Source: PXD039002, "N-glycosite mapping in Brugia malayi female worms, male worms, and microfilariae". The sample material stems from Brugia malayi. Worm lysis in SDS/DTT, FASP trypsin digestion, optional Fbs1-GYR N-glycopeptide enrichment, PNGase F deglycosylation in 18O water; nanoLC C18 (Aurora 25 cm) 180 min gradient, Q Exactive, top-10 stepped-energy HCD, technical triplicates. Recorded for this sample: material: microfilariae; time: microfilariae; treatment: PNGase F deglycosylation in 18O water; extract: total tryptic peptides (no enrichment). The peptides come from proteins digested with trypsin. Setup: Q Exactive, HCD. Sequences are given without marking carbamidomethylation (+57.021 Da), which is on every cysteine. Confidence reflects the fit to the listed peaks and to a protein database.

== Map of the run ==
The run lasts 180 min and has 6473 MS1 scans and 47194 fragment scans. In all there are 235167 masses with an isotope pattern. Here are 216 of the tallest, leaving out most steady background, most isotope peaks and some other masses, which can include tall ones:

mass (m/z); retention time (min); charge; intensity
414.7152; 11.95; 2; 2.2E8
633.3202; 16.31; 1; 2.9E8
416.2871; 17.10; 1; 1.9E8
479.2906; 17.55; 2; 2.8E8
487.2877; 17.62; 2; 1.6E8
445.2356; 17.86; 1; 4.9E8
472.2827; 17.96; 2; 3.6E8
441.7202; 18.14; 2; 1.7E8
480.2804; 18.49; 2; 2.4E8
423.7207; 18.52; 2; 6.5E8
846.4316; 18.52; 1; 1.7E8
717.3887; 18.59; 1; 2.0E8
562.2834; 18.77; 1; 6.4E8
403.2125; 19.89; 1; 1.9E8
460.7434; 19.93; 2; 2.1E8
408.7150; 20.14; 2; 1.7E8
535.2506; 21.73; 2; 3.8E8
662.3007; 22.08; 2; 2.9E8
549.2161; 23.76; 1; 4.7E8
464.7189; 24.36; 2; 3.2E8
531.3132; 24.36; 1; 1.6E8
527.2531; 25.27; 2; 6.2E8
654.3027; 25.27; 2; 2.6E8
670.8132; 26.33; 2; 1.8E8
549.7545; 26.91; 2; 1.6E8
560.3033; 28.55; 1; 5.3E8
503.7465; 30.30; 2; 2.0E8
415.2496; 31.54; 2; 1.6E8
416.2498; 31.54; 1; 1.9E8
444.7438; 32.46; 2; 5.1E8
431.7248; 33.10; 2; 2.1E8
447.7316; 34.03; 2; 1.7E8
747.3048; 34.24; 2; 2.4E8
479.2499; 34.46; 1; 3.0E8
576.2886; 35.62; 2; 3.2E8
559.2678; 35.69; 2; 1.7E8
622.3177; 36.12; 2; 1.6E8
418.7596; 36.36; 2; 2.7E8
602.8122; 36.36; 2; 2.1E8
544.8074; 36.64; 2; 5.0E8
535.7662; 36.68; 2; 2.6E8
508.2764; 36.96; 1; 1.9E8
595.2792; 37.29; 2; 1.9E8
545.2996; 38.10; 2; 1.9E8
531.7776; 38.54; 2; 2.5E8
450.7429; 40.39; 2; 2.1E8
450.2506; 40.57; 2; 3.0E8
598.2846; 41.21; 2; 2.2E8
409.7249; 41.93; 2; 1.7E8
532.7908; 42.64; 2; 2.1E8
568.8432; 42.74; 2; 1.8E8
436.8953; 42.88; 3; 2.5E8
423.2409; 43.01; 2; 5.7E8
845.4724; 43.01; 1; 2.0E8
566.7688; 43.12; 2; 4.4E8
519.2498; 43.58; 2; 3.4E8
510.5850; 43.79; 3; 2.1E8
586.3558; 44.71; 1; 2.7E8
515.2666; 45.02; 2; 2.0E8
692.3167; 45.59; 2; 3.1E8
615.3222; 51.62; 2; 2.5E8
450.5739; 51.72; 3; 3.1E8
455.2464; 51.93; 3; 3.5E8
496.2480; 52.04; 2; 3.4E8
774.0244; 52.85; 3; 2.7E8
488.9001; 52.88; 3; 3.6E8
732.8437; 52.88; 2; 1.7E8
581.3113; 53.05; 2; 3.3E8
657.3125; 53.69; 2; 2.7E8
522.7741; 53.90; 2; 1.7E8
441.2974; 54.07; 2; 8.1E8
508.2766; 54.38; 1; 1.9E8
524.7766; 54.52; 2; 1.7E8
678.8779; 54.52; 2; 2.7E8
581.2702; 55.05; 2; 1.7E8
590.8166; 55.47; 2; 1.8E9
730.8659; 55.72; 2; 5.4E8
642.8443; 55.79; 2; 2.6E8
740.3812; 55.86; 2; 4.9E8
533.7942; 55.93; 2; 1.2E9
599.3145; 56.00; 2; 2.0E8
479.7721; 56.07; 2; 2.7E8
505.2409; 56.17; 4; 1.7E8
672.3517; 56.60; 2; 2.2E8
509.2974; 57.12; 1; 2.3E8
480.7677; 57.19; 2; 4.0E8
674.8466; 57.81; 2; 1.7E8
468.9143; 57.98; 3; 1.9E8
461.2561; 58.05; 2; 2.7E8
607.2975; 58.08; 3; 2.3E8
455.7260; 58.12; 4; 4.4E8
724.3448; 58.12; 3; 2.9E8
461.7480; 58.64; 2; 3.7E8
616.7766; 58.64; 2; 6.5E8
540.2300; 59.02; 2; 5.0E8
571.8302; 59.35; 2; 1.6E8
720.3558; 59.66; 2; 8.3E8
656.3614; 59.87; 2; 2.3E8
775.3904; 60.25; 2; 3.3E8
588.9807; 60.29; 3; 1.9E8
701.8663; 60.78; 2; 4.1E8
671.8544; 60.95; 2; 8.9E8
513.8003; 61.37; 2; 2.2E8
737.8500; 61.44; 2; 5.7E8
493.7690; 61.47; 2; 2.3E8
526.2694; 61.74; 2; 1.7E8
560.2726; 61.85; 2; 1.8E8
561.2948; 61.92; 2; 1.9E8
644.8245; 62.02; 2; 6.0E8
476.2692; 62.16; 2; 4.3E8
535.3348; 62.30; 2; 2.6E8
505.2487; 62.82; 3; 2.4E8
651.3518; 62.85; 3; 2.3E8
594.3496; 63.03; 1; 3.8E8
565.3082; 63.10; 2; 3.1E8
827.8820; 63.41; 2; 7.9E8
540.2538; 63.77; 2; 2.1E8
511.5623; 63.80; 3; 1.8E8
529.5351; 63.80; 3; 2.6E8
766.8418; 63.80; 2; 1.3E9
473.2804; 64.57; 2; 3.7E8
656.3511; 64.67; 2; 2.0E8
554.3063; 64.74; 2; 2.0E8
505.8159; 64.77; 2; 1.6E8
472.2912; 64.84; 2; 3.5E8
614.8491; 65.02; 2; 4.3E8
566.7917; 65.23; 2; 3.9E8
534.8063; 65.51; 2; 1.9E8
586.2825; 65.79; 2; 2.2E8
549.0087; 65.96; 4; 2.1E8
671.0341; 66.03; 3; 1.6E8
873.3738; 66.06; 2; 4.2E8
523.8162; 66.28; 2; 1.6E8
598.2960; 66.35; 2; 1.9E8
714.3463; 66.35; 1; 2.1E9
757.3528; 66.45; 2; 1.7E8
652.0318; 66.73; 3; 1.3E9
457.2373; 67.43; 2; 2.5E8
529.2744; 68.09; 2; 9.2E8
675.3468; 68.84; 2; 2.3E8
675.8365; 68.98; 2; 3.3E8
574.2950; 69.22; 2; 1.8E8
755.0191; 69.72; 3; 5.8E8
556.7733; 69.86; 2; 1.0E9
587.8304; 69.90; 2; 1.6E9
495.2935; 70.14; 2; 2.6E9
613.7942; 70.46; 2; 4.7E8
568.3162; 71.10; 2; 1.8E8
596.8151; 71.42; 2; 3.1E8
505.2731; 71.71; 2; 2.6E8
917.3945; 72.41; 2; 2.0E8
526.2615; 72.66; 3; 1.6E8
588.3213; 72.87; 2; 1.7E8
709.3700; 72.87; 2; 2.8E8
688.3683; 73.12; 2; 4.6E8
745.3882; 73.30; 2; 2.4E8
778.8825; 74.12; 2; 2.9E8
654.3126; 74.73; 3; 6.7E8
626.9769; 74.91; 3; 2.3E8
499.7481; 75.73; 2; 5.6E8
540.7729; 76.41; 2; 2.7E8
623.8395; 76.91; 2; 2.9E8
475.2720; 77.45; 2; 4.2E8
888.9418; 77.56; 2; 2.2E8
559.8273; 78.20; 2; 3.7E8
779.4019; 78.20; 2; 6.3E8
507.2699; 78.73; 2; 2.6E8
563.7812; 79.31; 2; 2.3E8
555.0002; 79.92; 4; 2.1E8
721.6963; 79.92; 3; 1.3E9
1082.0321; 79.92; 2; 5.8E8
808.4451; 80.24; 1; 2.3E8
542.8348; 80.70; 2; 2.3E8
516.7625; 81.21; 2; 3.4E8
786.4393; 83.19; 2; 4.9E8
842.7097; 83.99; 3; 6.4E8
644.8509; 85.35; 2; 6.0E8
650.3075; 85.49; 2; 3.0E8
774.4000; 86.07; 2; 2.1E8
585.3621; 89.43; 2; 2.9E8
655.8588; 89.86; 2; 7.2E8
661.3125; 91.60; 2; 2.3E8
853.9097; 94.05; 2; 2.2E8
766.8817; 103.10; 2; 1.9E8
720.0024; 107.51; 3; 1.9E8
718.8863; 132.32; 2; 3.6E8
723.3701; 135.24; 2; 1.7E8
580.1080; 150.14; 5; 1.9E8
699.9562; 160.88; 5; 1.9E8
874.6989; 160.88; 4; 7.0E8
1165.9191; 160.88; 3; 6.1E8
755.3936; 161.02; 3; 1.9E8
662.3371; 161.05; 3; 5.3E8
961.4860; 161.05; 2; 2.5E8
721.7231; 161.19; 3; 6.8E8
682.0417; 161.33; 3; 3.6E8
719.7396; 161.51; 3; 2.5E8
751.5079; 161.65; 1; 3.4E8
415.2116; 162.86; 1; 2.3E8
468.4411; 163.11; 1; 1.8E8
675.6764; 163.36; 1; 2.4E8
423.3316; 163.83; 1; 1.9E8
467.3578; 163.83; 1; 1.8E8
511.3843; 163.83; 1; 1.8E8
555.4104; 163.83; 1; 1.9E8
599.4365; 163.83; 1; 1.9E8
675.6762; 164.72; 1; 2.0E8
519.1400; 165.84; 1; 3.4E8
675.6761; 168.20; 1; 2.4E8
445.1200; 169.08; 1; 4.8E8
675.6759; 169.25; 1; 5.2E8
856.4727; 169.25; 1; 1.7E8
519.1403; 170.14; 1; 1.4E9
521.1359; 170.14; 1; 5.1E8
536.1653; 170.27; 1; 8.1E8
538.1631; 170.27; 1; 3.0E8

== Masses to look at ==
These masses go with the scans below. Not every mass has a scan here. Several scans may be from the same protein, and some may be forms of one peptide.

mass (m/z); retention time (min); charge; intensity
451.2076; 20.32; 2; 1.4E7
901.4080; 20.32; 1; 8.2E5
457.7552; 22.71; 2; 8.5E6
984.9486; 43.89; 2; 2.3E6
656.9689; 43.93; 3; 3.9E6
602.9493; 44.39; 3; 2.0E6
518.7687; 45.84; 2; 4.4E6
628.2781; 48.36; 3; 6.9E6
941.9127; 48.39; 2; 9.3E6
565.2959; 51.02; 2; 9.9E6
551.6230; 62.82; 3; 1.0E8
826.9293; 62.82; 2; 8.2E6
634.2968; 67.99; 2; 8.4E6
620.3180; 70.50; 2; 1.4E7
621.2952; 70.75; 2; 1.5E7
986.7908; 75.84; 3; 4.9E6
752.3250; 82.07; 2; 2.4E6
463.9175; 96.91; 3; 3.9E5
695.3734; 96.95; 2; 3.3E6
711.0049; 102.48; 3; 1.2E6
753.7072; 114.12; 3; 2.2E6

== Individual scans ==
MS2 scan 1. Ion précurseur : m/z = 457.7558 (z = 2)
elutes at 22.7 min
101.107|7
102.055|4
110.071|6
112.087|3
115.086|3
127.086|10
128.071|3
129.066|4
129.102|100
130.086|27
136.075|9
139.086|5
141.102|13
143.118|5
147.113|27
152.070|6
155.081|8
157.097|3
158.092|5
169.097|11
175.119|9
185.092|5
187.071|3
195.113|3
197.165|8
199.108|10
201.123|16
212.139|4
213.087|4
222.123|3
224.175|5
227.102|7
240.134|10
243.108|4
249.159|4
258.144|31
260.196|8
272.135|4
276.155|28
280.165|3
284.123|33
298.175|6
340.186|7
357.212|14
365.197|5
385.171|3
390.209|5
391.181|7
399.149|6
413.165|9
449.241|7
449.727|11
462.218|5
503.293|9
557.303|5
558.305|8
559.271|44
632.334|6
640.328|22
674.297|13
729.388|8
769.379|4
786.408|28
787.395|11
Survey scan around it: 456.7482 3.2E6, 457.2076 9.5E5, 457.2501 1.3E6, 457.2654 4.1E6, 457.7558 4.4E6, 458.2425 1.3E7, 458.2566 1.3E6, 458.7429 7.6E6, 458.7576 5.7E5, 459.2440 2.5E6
Peak assignments:
101.11 → a1
102.06 → imm. E
112.09 → imm. R-NH3
158.09 → y1-NH3
169.10 → b2-NH3
175.12 → y1
272.14 → y2-NH3
365.20 → y6 2+
390.21 → y3
449.24 → precursor-NH3 2+
503.29 → y4
632.33 → y5
729.39 → y6
769.38 → y7-NH3
786.41 → y7
Rank 1: KGPELTNR
How sure: 0.99
Alternatives: n/a
Likely co-fragmented peptide: KLDPADEK (2+, m/z 458.24): y1 147.11, y2 276.16, b3 357.21, y3 391.18, y4 462.22, y5 559.27, b6 640.33, y6 674.30

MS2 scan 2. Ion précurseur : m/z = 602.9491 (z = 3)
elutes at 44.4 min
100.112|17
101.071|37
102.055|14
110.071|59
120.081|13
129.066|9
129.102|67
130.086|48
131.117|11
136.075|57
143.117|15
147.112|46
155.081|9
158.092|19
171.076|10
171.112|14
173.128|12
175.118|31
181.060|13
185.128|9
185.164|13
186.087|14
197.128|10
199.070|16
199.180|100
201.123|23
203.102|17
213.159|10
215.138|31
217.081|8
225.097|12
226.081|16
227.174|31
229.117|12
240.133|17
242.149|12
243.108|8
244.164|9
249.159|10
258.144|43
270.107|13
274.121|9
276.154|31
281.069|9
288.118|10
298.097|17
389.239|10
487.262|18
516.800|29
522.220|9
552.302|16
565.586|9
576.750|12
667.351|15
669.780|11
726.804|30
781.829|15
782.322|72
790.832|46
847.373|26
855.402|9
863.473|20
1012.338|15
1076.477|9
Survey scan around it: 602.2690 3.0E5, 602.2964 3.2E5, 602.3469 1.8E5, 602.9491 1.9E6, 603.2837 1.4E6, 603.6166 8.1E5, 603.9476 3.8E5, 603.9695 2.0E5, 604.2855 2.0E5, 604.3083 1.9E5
Peak assignments:
101.07 → imm. Q
102.06 → imm. E
110.07 → imm. H
129.10 → y1-H2O
130.09 → y1-NH3
136.08 → imm. Y
147.11 → y1
158.09 → NA-CO internal
186.09 → NA internal
199.07 → TD-H2O internal
199.18 → a2
217.08 → TD internal
225.10 → HS internal
227.17 → b2
242.15 → LQ internal
243.11 → QN internal
258.14 → y2-H2O
276.15 → y2
298.10 → CH internal
389.24 → y3
552.30 → y4
576.75 → y9 2+
669.78 → y11 2+
726.80 → y12 2+
781.83 → y13-H2O 2+
782.32 → y13-NH3 2+
790.83 → y13 2+
847.37 → y14 2+
855.40 → y7
Rank 1: ILQNADCHSTDYIEK
How sure: 0.99
Alternatives: n/a

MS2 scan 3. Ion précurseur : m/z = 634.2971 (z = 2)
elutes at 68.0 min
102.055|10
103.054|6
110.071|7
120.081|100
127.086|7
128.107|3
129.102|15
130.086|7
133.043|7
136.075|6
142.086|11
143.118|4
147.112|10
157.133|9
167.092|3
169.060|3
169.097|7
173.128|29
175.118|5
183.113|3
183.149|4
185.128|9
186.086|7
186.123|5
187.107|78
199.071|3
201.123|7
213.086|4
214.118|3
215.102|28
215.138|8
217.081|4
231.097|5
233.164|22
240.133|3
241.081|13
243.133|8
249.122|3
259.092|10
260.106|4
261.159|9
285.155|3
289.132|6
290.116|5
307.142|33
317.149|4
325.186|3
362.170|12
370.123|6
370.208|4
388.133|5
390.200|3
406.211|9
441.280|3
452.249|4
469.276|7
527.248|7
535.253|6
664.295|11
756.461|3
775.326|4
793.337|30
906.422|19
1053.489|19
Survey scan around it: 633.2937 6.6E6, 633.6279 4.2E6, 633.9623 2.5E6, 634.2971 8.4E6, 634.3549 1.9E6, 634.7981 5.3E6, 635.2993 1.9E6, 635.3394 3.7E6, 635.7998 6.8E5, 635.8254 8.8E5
Peak assignments:
102.06 → imm. E
120.08 → imm. F
129.10 → y1-H2O
130.09 → y1-NH3
133.04 → imm. C(cam)
147.11 → y1
187.11 → a2
215.10 → b2
215.14 → LE-CO internal
231.10 → EE-CO internal
233.16 → FL-CO internal
241.08 → EE-H2O internal
243.13 → LE internal
259.09 → EE internal
260.11 → VC internal
261.16 → FL internal
289.13 → y2-H2O
290.12 → y2-NH3
307.14 → y2
362.17 → b3
370.12 → EEE-H2O internal
388.13 → EEE internal
390.20 → FLE internal
406.21 → y3
527.25 → y8 2+
535.25 → y4
664.30 → y5
775.33 → y6-H2O
793.34 → y6
906.42 → y7
1053.49 → y8
Rank 1: DVFLEEEVCK
How sure: 0.99
Alternatives: n/a

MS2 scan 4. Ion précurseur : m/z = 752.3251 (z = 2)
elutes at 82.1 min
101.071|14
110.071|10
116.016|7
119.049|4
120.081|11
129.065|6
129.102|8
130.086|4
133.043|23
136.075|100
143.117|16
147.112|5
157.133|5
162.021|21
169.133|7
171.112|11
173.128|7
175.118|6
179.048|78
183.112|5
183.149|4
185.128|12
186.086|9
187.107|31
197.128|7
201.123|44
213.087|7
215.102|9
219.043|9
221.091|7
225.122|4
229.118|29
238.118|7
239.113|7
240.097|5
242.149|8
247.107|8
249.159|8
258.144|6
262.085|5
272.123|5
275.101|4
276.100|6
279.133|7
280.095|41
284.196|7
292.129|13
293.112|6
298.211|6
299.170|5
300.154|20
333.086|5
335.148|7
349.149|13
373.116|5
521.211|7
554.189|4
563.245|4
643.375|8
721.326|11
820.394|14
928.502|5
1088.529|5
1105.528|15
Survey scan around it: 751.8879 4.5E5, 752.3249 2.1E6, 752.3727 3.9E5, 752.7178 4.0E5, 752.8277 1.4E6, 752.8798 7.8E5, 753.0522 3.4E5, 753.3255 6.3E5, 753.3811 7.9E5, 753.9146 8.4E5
Peak assignments:
101.07 → imm. Q
133.04 → imm. C(cam)
136.08 → imm. Y
179.05 → y1
187.11 → a2
215.10 → b2
262.09 → y2-H2O
280.10 → y2
299.17 → GQL internal
349.15 → YGQ internal
554.19 → y4-H2O
563.25 → b5
Rank 1: DVYGQLQQYETC
How sure: 0.70
Alternatives: other [0.30]

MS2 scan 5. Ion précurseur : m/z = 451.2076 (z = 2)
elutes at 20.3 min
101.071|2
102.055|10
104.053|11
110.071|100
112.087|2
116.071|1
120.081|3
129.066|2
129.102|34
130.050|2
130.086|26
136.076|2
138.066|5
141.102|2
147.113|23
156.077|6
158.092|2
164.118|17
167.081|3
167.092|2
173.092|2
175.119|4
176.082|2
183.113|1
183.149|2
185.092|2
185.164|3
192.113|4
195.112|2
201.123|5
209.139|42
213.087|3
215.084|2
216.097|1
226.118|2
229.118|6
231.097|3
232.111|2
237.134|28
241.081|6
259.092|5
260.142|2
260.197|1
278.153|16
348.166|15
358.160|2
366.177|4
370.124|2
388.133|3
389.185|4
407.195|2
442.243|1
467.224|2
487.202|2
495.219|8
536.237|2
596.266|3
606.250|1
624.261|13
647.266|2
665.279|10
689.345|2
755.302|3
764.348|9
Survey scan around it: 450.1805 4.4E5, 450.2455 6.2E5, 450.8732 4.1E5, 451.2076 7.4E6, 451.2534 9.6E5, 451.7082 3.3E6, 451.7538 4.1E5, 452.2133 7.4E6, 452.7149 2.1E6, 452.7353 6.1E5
Peak assignments:
102.06 → imm. E
104.05 → imm. M
110.07 → imm. H
129.10 → y1-H2O
130.09 → y1-NH3
147.11 → y1
201.12 → VE-CO internal
209.14 → a2
229.12 → VE internal
231.10 → EE-CO internal
237.13 → b2
241.08 → EE-H2O internal
259.09 → EE internal
260.14 → y2-H2O
278.15 → y2
348.17 → b3-H2O
358.16 → VEE internal
366.18 → b3
370.12 → EEE-H2O internal
388.13 → EEE internal
389.19 → y3-H2O
407.20 → y3
467.22 → a4
487.20 → VEEE internal
495.22 → b4
536.24 → y4
596.27 → a5
606.25 → b5-H2O
624.26 → b5
647.27 → y5-H2O
665.28 → y5
755.30 → b6
764.35 → y6
Rank 1: HVEEEMK
How sure: 0.99
Alternatives: n/a

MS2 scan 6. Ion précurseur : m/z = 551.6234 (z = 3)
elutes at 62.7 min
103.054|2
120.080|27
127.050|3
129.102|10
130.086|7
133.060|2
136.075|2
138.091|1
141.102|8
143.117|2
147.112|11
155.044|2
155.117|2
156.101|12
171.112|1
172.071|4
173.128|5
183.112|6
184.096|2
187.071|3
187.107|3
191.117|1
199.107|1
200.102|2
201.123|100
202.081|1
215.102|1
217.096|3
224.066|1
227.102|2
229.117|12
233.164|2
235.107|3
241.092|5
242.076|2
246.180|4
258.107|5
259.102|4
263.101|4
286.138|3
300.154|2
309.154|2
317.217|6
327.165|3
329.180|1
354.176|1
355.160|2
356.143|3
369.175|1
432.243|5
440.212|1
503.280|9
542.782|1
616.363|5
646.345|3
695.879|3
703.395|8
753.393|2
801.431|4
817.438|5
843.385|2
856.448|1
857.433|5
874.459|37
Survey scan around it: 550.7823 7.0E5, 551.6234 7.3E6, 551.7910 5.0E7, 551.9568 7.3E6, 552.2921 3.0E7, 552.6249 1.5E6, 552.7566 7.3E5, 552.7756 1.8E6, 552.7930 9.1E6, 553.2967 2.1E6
Peak assignments:
120.08 → imm. F
129.10 → y1-H2O
130.09 → y1-NH3
136.08 → imm. Y
147.11 → y1
235.11 → a2
246.18 → y2
263.10 → b2
646.35 → y11 2+
695.88 → y12 2+
753.39 → y13 2+
801.43 → y7
Rank 1: FDVAQYKPEEVTVK
How sure: 0.90
Alternatives: n/a

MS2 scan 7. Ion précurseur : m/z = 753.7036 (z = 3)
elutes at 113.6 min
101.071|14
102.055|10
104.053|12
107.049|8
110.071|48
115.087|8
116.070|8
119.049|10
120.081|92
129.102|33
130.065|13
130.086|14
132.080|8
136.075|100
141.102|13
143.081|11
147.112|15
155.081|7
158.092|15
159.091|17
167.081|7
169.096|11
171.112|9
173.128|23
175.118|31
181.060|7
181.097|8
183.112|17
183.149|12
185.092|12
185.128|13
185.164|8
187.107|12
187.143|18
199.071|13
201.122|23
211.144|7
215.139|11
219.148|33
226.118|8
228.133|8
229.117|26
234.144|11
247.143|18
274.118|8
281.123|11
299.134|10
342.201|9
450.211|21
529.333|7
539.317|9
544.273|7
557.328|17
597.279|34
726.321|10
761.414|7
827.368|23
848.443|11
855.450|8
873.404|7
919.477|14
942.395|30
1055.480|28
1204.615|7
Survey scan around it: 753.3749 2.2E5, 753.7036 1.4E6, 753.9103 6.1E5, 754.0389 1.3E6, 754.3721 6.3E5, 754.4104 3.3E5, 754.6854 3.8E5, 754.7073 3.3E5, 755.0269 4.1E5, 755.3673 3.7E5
Peak assignments:
102.06 → imm. E
104.05 → imm. M
120.08 → imm. F
136.08 → imm. Y
158.09 → y1-NH3
167.08 → PS-H2O internal
169.10 → SV-H2O internal
173.13 → VT-CO internal
175.12 → y1
183.11 → VT-H2O internal
185.09 → PS internal
187.11 → SV internal
201.12 → VT internal
229.12 → ID internal
281.12 → PSN-H2O internal
299.13 → PSN internal
450.21 → y4
529.33 → a5
539.32 → b5-H2O
544.27 → b10-H2O 2+
557.33 → b5
597.28 → y5
726.32 → y6
827.37 → y7
855.45 → b8
942.40 → y8
1055.48 → y9
1204.62 → b11
Rank 1: KIDVTPSNYSVLDTEFGSMR
How sure: 0.90
Alternatives: n/a

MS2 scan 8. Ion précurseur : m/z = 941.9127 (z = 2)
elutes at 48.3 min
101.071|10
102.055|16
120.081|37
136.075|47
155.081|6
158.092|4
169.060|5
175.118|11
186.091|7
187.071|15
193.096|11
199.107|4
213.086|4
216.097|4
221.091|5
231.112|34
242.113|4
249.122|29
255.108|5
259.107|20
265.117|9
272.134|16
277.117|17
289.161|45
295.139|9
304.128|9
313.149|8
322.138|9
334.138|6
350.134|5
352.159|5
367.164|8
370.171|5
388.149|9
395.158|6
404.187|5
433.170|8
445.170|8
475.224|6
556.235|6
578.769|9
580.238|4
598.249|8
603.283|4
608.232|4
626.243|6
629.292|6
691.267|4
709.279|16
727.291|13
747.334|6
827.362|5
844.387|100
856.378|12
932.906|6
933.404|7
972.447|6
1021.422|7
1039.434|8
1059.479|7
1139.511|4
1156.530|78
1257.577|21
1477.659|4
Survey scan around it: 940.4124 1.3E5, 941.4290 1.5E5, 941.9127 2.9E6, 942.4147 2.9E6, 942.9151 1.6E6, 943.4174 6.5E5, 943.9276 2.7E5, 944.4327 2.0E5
Peak assignments:
101.07 → imm. Q
102.06 → a1
120.08 → imm. F
136.08 → imm. Y
155.08 → PG internal
158.09 → y1-NH3
169.06 → EG-H2O internal
175.12 → y1
187.07 → EG internal
193.10 → GY-CO internal
199.11 → TP internal
216.10 → SQ internal
221.09 → GY internal
242.11 → PGS internal
249.12 → a2
259.11 → b2-H2O
265.12 → YT internal
272.13 → y2-NH3
277.12 → b2
289.16 → y2
295.14 → PSQ-H2O internal
304.13 → GYT-H2O internal
313.15 → PSQ internal
322.14 → GYT internal
334.14 → FEG internal
350.13 → EGY internal
370.17 → SQPG internal
388.15 → b3-H2O
404.19 → y3
445.17 → b4-H2O
475.22 → y4
556.24 → PGSQAD internal
578.77 → y11 2+
598.25 → a5
603.28 → y5
608.23 → b5-H2O
626.24 → b5
629.29 → y12 2+
709.28 → b6-H2O
727.29 → b6
747.33 → y7
827.36 → y8-NH3
844.39 → y8
932.91 → precursor-H2O 2+
933.40 → precursor-NH3 2+
972.45 → y9
1021.42 → b9-H2O
1039.43 → b9
1059.48 → y10
1139.51 → y11-NH3
1156.53 → y11
1257.58 → y12
1477.66 → y14
Rank 1: EFEGYTPSQPGSQADNR
How sure: 0.99
Alternatives: n/a

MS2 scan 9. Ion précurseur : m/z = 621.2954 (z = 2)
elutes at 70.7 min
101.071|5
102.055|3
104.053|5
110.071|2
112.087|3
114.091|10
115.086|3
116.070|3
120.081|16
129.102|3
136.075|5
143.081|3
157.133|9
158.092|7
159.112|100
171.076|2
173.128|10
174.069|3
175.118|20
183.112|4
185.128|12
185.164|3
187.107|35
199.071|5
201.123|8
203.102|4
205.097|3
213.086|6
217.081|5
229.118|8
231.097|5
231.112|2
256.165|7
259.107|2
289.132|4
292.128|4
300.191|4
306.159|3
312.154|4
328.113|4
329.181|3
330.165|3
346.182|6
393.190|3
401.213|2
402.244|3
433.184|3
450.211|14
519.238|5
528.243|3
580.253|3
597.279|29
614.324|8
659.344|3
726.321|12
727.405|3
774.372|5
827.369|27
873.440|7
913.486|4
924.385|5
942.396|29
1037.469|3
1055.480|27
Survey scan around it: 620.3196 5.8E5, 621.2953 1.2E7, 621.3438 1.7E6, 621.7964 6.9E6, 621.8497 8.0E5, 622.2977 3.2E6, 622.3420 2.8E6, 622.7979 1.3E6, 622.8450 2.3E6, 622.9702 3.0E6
Compared with scan 7, the neutral mass is about 1017.51 Da lighter. The peaks in common include that scan's y1, y4, y5, y6, y7, y8 and y9. Moved by the same mass: scan 7's b11 to 187.11 (b2 here).
Peak assignments:
102.06 → imm. E
104.05 → imm. M
112.09 → imm. R-NH3
120.08 → imm. F
158.09 → y1-NH3
159.11 → a2
175.12 → y1
187.11 → b2
199.07 → DT-H2O internal
201.12 → LD-CO internal
203.10 → TE-CO internal
205.10 → FG internal
213.09 → TE-H2O internal
217.08 → DT internal
229.12 → LD internal
231.10 → TE internal
289.13 → y2-NH3
292.13 → FGS internal
300.19 → b3
306.16 → y2
312.15 → LDT-H2O internal
330.17 → LDT internal
393.19 → y3
433.18 → y4-NH3
450.21 → y4
519.24 → y9-H2O 2+
528.24 → y9 2+
580.25 → y5-NH3
597.28 → y5
726.32 → y6
774.37 → b7-H2O
827.37 → y7
924.39 → y8-H2O
942.40 → y8
1037.47 → y9-H2O
1055.48 → y9
Rank 1: SVLDTEFGSMR
How sure: 0.99
Alternatives: n/a

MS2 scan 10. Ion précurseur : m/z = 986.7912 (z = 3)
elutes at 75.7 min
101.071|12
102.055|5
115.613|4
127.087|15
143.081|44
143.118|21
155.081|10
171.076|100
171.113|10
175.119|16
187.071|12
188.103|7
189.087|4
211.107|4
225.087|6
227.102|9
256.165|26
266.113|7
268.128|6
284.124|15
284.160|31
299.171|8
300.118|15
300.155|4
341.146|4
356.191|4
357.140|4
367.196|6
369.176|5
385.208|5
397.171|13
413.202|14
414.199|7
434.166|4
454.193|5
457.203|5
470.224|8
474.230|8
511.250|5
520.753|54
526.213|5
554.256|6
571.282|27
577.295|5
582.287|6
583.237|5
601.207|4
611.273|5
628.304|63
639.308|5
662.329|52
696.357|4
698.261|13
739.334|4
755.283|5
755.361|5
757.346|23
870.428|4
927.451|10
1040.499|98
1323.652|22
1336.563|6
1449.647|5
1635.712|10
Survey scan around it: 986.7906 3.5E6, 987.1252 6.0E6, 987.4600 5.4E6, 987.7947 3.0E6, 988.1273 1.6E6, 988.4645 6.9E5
Peak assignments:
101.07 → imm. Q
102.06 → imm. E
127.09 → GP-CO internal
143.08 → P[+15.9949]G-CO internal
143.12 → a2
155.08 → GP internal
171.08 → P[+15.9949]G internal
171.11 → b2
175.12 → y1
187.07 → EG internal
211.11 → PP[+15.9949] internal
227.10 → PE internal
266.11 → GPE-H2O internal
268.13 → GPP[+15.9949] internal
284.12 → GPE internal
284.16 → P[+15.9949]GL internal
299.17 → b3
300.12 → P[+15.9949]GE internal
300.16 → IGE internal
341.15 → GPEG internal
356.19 → b4
357.14 → GEP[+15.9949]G internal
397.17 → EGPP[+15.9949] internal
413.20 → IGEP[+15.9949] internal
457.20 → y4-NH3
470.22 → P[+15.9949]GLEG internal
474.23 → y4
520.75 → y10 2+
526.21 → PP[+15.9949]GEE internal
554.26 → y5-NH3
571.28 → y5
577.30 → y11 2+
582.29 → b6
583.24 → PP[+15.9949]GEEG internal
601.21 → P[+15.9949]GEEGD internal
611.27 → y6-NH3
628.30 → y6
639.31 → b7
662.33 → y13 2+
739.33 → y7-H2O
755.36 → y15 2+
757.35 → y7
870.43 → y8
927.45 → y9
1040.50 → y10
1323.65 → y13
1336.56 → b14
1449.65 → b15
1635.71 → b17
Rank 1: GIQGPEGPP[+15.9949]GEEGDIGEP[+15.9949]GLP[+15.9949]GLEGPP[+15.9949]GER
How sure: 0.65
Alternatives: other [0.35]

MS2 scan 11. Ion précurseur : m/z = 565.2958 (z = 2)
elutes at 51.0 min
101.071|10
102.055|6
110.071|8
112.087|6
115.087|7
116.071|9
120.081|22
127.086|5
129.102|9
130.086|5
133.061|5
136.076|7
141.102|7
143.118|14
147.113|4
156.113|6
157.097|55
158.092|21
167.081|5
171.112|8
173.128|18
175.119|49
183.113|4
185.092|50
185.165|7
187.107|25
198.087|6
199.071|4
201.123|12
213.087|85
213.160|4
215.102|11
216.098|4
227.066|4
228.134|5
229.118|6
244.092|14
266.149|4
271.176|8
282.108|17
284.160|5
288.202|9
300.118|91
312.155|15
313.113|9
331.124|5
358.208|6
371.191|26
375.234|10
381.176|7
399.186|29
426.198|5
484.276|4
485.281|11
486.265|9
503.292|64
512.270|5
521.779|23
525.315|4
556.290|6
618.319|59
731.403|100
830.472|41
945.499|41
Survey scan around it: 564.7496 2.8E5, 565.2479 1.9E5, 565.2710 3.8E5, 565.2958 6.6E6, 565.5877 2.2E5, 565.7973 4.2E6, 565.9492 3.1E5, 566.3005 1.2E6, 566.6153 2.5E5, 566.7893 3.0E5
Peak assignments:
101.07 → imm. Q
112.09 → imm. R-NH3
157.10 → a2
158.09 → y1-NH3
167.08 → b2-H2O
173.13 → SL-CO internal
175.12 → y1
183.11 → SL-H2O internal
185.09 → b2
185.17 → VI-CO internal
187.11 → DV-CO internal
198.09 → QS-H2O internal
201.12 → SL internal
213.09 → PD internal
213.16 → VI internal
215.10 → DV internal
216.10 → QS internal
229.12 → ID internal
244.09 → DQ internal
271.18 → y2-NH3
282.11 → b3-H2O
288.20 → y2
300.12 → b3
312.16 → PDV internal
313.11 → DQS-H2O internal
331.12 → DQS internal
358.21 → y3-NH3
371.19 → a4
375.23 → y3
381.18 → b4-H2O
399.19 → b4
484.28 → a5
485.28 → y4-H2O
486.27 → y4-NH3
503.29 → y4
512.27 → b5
521.78 → y9 2+
556.29 → precursor-H2O 2+
618.32 → y5
731.40 → y6
830.47 → y7
945.50 → y8
Rank 1: SPDVIDQSLR
How sure: 0.99
Alternatives: n/a

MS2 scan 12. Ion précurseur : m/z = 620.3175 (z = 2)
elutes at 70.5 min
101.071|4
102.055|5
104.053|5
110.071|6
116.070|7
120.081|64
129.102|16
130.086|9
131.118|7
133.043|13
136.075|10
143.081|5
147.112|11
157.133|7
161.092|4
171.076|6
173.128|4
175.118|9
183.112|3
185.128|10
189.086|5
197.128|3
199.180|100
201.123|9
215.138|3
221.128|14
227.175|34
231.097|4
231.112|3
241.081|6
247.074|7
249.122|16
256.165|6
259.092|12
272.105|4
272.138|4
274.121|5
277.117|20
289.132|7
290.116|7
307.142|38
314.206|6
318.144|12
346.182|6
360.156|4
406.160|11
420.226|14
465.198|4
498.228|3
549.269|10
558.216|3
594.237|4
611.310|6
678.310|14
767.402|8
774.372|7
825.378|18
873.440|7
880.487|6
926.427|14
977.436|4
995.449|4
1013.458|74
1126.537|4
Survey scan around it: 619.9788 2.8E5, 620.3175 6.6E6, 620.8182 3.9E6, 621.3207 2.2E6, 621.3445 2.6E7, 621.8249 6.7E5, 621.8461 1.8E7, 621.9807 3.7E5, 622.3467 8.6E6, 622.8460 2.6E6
Peak assignments:
102.06 → imm. E
120.08 → imm. F
129.10 → y1-H2O
130.09 → y1-NH3
133.04 → imm. C(cam)
147.11 → y1
161.09 → ST-CO internal
171.08 → ST-H2O internal
173.13 → LS-CO internal
183.11 → LS-H2O internal
189.09 → ST internal
199.18 → a2
201.12 → LS internal
221.13 → TF-CO internal
227.18 → b2
231.10 → EE-CO internal
231.11 → TF-H2O internal
241.08 → EE-H2O internal
249.12 → TF internal
259.09 → EE internal
274.12 → LC internal
277.12 → FE internal
289.13 → y2-H2O
290.12 → y2-NH3
307.14 → y2
314.21 → b3
406.16 → FEE internal
420.23 → y3
465.20 → STFE internal
498.23 → y8-H2O 2+
549.27 → y4
611.31 → precursor-H2O 2+
678.31 → y5
825.38 → y6
926.43 → y7
995.45 → y8-H2O
1013.46 → y8
1126.54 → y9
Rank 1: LLSTFEELCK
How sure: 0.99
Alternatives: n/a

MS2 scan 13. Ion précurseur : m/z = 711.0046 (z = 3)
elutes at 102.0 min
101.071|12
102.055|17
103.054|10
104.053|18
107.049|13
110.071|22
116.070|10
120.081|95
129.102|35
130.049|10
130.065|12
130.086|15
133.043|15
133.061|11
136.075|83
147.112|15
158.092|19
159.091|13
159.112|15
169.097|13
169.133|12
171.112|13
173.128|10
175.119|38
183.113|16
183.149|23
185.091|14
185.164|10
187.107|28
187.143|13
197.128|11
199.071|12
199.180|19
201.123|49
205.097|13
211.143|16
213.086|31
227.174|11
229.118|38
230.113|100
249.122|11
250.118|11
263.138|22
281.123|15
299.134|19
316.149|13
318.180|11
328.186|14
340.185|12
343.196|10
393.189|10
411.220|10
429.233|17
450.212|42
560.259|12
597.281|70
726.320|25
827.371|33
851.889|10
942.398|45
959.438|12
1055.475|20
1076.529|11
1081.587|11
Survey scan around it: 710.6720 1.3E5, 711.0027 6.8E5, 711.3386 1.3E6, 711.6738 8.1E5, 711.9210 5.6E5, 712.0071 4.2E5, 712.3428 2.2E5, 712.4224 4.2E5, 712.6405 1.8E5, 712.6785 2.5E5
Relative to scan 7, the neutral mass is about 128.10 Da lighter. The peaks in common include that scan's y1, y4, y5, y6, y7, y8 and y9. Moved by the same mass: that scan's b5 to 429.23 (b4 here), b11 to 1076.53 (b10 here).
Peak assignments:
102.06 → imm. E
104.05 → imm. M
120.08 → imm. F
136.08 → imm. Y
158.09 → y1-NH3
159.11 → SV-CO internal
169.10 → SV-H2O internal
175.12 → y1
185.09 → PS internal
187.11 → SV internal
201.12 → a2
205.10 → FG internal
229.12 → b2
281.12 → PSN-H2O internal
299.13 → PSN internal
316.15 → DVT internal
328.19 → b3
393.19 → y3
411.22 → b4-H2O
429.23 → b4
450.21 → y4
597.28 → y5
726.32 → y6
827.37 → y7
851.89 → y15 2+
942.40 → y8
959.44 → b9-H2O
1055.48 → y9
1076.53 → b10
Rank 1: IDVTPSNYSVLDTEFGSMR
How sure: 0.99
Alternatives: n/a

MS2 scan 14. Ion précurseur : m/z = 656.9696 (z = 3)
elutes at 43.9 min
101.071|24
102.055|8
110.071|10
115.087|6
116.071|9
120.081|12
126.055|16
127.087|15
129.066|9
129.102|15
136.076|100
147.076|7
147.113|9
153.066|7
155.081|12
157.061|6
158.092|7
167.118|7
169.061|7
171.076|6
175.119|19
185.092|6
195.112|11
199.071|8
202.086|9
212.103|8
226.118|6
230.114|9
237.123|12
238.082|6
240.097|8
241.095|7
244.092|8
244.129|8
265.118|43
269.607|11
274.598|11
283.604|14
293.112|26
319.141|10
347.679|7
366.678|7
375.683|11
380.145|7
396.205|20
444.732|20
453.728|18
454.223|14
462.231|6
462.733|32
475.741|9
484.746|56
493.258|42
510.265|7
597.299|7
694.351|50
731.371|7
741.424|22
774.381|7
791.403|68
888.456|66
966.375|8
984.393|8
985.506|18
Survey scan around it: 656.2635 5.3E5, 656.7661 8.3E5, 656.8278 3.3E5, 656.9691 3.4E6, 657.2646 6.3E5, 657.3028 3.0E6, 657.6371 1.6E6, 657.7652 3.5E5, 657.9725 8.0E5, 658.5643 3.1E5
Peak assignments:
101.07 → imm. Q
102.06 → imm. E
120.08 → imm. F
127.09 → GP-CO internal
136.08 → imm. Y
155.08 → GP internal
158.09 → y1-NH3
167.12 → PP-CO internal
175.12 → y1
185.09 → PS internal
195.11 → PP internal
212.10 → TQ-H2O internal
230.11 → TQ internal
265.12 → a2
293.11 → b2
347.68 → y6 2+
380.15 → b3
396.21 → y7 2+
444.73 → y8 2+
484.75 → y9-NH3 2+
493.26 → y9 2+
510.27 → y4
597.30 → y5
694.35 → y6
774.38 → y7-NH3
791.40 → y7
888.46 → y8
966.38 → b10-H2O
984.39 → b10
985.51 → y9
Rank 1: YESSSTQGSGPPPPSSTFR
How sure: 0.99
Alternatives: n/a

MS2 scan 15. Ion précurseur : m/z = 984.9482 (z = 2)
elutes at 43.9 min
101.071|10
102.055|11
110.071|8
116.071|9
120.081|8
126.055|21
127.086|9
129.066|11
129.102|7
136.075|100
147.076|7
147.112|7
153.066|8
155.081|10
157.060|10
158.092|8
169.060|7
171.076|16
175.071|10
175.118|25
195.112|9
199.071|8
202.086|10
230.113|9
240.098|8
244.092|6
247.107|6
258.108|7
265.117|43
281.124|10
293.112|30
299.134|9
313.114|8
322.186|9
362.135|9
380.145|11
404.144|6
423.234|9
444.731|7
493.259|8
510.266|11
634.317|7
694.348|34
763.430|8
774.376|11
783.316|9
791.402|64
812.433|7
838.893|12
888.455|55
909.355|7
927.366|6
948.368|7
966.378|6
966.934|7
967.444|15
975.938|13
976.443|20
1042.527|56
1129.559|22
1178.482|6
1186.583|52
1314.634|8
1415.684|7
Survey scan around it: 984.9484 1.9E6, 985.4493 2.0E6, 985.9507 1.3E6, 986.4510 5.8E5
Same neutral mass as scan 14, in a different charge state and at about the same time. The peaks in common include scan 14's b2, b3, y1, y4, y6, y7, y8 and y9 2+.
Peak assignments:
101.07 → imm. Q
102.06 → imm. E
120.08 → imm. F
127.09 → GP-CO internal
136.08 → imm. Y
147.08 → SS-CO internal
155.08 → GP internal
157.06 → SS-H2O internal
158.09 → y1-NH3
175.07 → SS internal
175.12 → y1
195.11 → PP internal
230.11 → TQ internal
265.12 → a2
293.11 → b2
299.13 → GSGP internal
322.19 → y2
362.14 → b3-H2O
380.15 → b3
423.23 → y3
493.26 → y9 2+
510.27 → y4
694.35 → y6
774.38 → y7-NH3
783.32 → b7
791.40 → y7
838.89 → y17 2+
888.46 → y8
909.36 → b9-H2O
927.37 → b9
966.38 → b10-H2O
975.94 → precursor-H2O 2+
976.44 → precursor-NH3 2+
1042.53 → y10
1129.56 → y11
1178.48 → b12
1186.58 → y12
1314.63 → y13
1415.68 → y14
Rank 1: YESSSTQGSGPPPPSSTFR
How sure: 0.99
Alternatives: n/a

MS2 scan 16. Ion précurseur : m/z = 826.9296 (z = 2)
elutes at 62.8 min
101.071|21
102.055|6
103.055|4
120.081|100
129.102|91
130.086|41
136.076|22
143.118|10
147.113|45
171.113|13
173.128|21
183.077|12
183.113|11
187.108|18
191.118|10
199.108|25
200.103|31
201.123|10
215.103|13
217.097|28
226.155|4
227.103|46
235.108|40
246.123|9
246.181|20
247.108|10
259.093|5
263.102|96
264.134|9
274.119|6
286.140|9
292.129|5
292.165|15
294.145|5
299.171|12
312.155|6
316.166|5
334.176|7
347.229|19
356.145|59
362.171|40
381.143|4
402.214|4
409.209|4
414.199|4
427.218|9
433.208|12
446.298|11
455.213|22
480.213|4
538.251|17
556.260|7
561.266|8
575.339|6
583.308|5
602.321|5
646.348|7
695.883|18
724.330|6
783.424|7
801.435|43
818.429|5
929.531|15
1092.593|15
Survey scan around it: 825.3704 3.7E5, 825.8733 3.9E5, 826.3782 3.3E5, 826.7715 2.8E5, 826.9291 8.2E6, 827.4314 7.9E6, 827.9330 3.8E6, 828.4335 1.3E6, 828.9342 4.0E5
Same neutral mass as scan 6, in a different charge state and at about the same time. The peaks in common include scan 6's b2, y1, y2, y7, y11 2+ and y12 2+.
Peak assignments:
101.07 → imm. Q
102.06 → imm. E
120.08 → imm. F
129.10 → y1-H2O
130.09 → y1-NH3
136.08 → imm. Y
143.12 → VA-CO internal
147.11 → y1
171.11 → VA internal
173.13 → VT-CO internal
183.11 → VT-H2O internal
187.11 → DV-CO internal
199.11 → PE-CO internal
200.10 → AQ internal
201.12 → VT internal
215.10 → DV internal
226.16 → KP internal
227.10 → PE internal
235.11 → a2
246.18 → y2
259.09 → EE internal
263.10 → b2
264.13 → QY-CO internal
286.14 → DVA internal
292.13 → QY internal
292.17 → YK internal
299.17 → VAQ internal
334.18 → a3
347.23 → y3
356.15 → PEE internal
362.17 → b3
414.20 → DVAQ internal
433.21 → b4
446.30 → y4
455.21 → PEEV internal
556.26 → PEEVT internal
561.27 → b5
575.34 → y5
602.32 → y10-NH3 2+
646.35 → y11 2+
695.88 → y12 2+
724.33 → b6
783.42 → y7-H2O
801.44 → y7
929.53 → y8
1092.59 → y9
Rank 1: FDVAQYKPEEVTVK
How sure: 0.99
Alternatives: n/a

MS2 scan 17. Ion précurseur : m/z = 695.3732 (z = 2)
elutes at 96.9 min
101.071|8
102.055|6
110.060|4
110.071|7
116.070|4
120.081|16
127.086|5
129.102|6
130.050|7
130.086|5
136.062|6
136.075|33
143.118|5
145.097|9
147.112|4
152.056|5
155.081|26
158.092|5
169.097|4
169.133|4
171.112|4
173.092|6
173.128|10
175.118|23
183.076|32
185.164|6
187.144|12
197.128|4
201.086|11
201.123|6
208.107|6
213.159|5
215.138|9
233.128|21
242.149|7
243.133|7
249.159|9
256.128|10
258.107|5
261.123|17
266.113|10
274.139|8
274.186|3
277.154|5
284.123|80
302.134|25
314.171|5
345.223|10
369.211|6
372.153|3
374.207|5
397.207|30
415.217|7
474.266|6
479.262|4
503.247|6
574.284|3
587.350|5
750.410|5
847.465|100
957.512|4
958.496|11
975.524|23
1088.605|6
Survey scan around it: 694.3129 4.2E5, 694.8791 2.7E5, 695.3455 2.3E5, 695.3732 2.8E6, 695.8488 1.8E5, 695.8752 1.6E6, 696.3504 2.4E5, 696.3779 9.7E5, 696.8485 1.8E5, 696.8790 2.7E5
Peak assignments:
101.07 → imm. Q
102.06 → a1
130.05 → b1
136.08 → imm. Y
143.12 → AV-CO internal
158.09 → y1-NH3
171.11 → AV internal
173.09 → a2
175.12 → y1
183.08 → b2-H2O
187.14 → TL-CO internal
197.13 → TL-H2O internal
201.09 → b2
215.14 → TL internal
233.13 → PY-CO internal
242.15 → LQ internal
243.13 → LE internal
249.16 → YL-CO internal
261.12 → PY internal
274.14 → a3
274.19 → y2
277.15 → YL internal
284.12 → b3-H2O
302.13 → b3
314.17 → LEA internal
345.22 → y3
374.21 → PYL internal
397.21 → b4-H2O
415.22 → b4
474.27 → y4
479.26 → y8-H2O 2+
503.25 → PYLE internal
574.28 → PYLEA internal
587.35 → y5
750.41 → y6
847.47 → y7
957.51 → y8-H2O
958.50 → y8-NH3
975.52 → y8
1088.61 → y9
Rank 1: [+42.0106]-SATLQPYLEAVR
How sure: 0.99
Alternatives: n/a

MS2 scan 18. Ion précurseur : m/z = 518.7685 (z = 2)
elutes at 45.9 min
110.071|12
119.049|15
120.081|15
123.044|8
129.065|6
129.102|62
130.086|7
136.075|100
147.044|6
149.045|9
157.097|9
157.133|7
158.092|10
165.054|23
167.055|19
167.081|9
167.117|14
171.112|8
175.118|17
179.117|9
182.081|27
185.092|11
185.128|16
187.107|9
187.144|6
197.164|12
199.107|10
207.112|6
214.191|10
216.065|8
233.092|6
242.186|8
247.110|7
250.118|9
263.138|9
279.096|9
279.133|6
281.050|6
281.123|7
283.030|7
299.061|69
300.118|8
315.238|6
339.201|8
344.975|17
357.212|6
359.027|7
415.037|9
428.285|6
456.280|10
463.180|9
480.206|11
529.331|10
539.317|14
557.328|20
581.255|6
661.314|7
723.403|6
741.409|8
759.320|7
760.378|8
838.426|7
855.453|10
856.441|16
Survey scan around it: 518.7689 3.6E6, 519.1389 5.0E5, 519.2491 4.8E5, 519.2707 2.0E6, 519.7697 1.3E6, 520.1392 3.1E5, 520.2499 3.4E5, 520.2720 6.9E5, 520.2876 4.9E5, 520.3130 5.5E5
Peak assignments:
136.08 → imm. Y
182.08 → y1
214.19 → a2
242.19 → b2
279.10 → y2-NH3
339.20 → b3-H2O
357.21 → b3
428.29 → a4
456.28 → b4
463.18 → y4-NH3
480.21 → y4
529.33 → a5
539.32 → b5-H2O
557.33 → b5
581.26 → y5
723.40 → b7-H2O
741.41 → b7
838.43 → b8-NH3
855.45 → b8
Rank 1: KIDVTPSNY
How sure: 0.99
Alternatives: n/a

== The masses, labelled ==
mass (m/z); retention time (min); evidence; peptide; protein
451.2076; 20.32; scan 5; HVEEEMK; Bma-hsp-25
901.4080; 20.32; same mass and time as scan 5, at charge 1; HVEEEMK; Bma-hsp-25
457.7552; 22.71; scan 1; KGPELTNR; bma-col-74
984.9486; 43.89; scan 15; YESSSTQGSGPPPPSSTFR; Bma-hsp-25
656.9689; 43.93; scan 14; YESSSTQGSGPPPPSSTFR; Bma-hsp-25
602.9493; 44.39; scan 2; ILQNADCHSTDYIEK; bma-eif-3.c
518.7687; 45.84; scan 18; KIDVTPSNY; Bma-hsp-25
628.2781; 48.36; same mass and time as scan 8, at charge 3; EFEGYTPSQPGSQADNR; Bma-hsp-25
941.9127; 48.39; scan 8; EFEGYTPSQPGSQADNR; Bma-hsp-25
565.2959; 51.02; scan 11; SPDVIDQSLR; bma-col-74
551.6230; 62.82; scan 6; FDVAQYKPEEVTVK; Bma-hsp-25
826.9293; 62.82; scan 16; FDVAQYKPEEVTVK; Bma-hsp-25
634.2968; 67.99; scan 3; DVFLEEEVCK; bma-eif-3.c
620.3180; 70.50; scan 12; LLSTFEELCK; bma-eif-3.c
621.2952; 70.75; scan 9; SVLDTEFGSMR; Bma-hsp-25
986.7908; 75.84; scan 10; GIQGPEGPP[+15.9949]GEEGDIGEP[+15.9949]GLP[+15.9949]GLEGPP[+15.9949]GER (uncertain); bma-col-74, if the peptide is right
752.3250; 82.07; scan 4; DVYGQLQQYETC (uncertain); bma-col-74, if the peptide is right
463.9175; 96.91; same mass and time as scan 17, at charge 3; [+42.0106]-SATLQPYLEAVR; Bma-arx-6
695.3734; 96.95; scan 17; [+42.0106]-SATLQPYLEAVR; Bma-arx-6
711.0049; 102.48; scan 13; IDVTPSNYSVLDTEFGSMR; Bma-hsp-25
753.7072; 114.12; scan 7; KIDVTPSNYSVLDTEFGSMR; Bma-hsp-25

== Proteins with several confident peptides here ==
- Scans 1 and 11: 2 peptides of Bm10178 (bma-col-74, A0A0J9Y781). These scans cover residues 76-93 of its 352 residues. Scans 4 and 10 may belong here too.
- Scans 2, 3 and 12: 3 peptides of Eukaryotic translation initiation factor 3 subunit C (bma-eif-3.c, A0A0K0JL21). These scans cover residues 80-89, 435-449 and 474-483 of its 898 residues.
- Scans 5, 6, 7, 8, 9, 13, 14, 15, 16 and 18: 8 peptides of BMA-HSP-25, isoform c (Bma-hsp-25, A0A4E9ERK7). These scans cover residues 6-25, 34-40, 45-61, 73-91 and 133-146 of its 209 residues.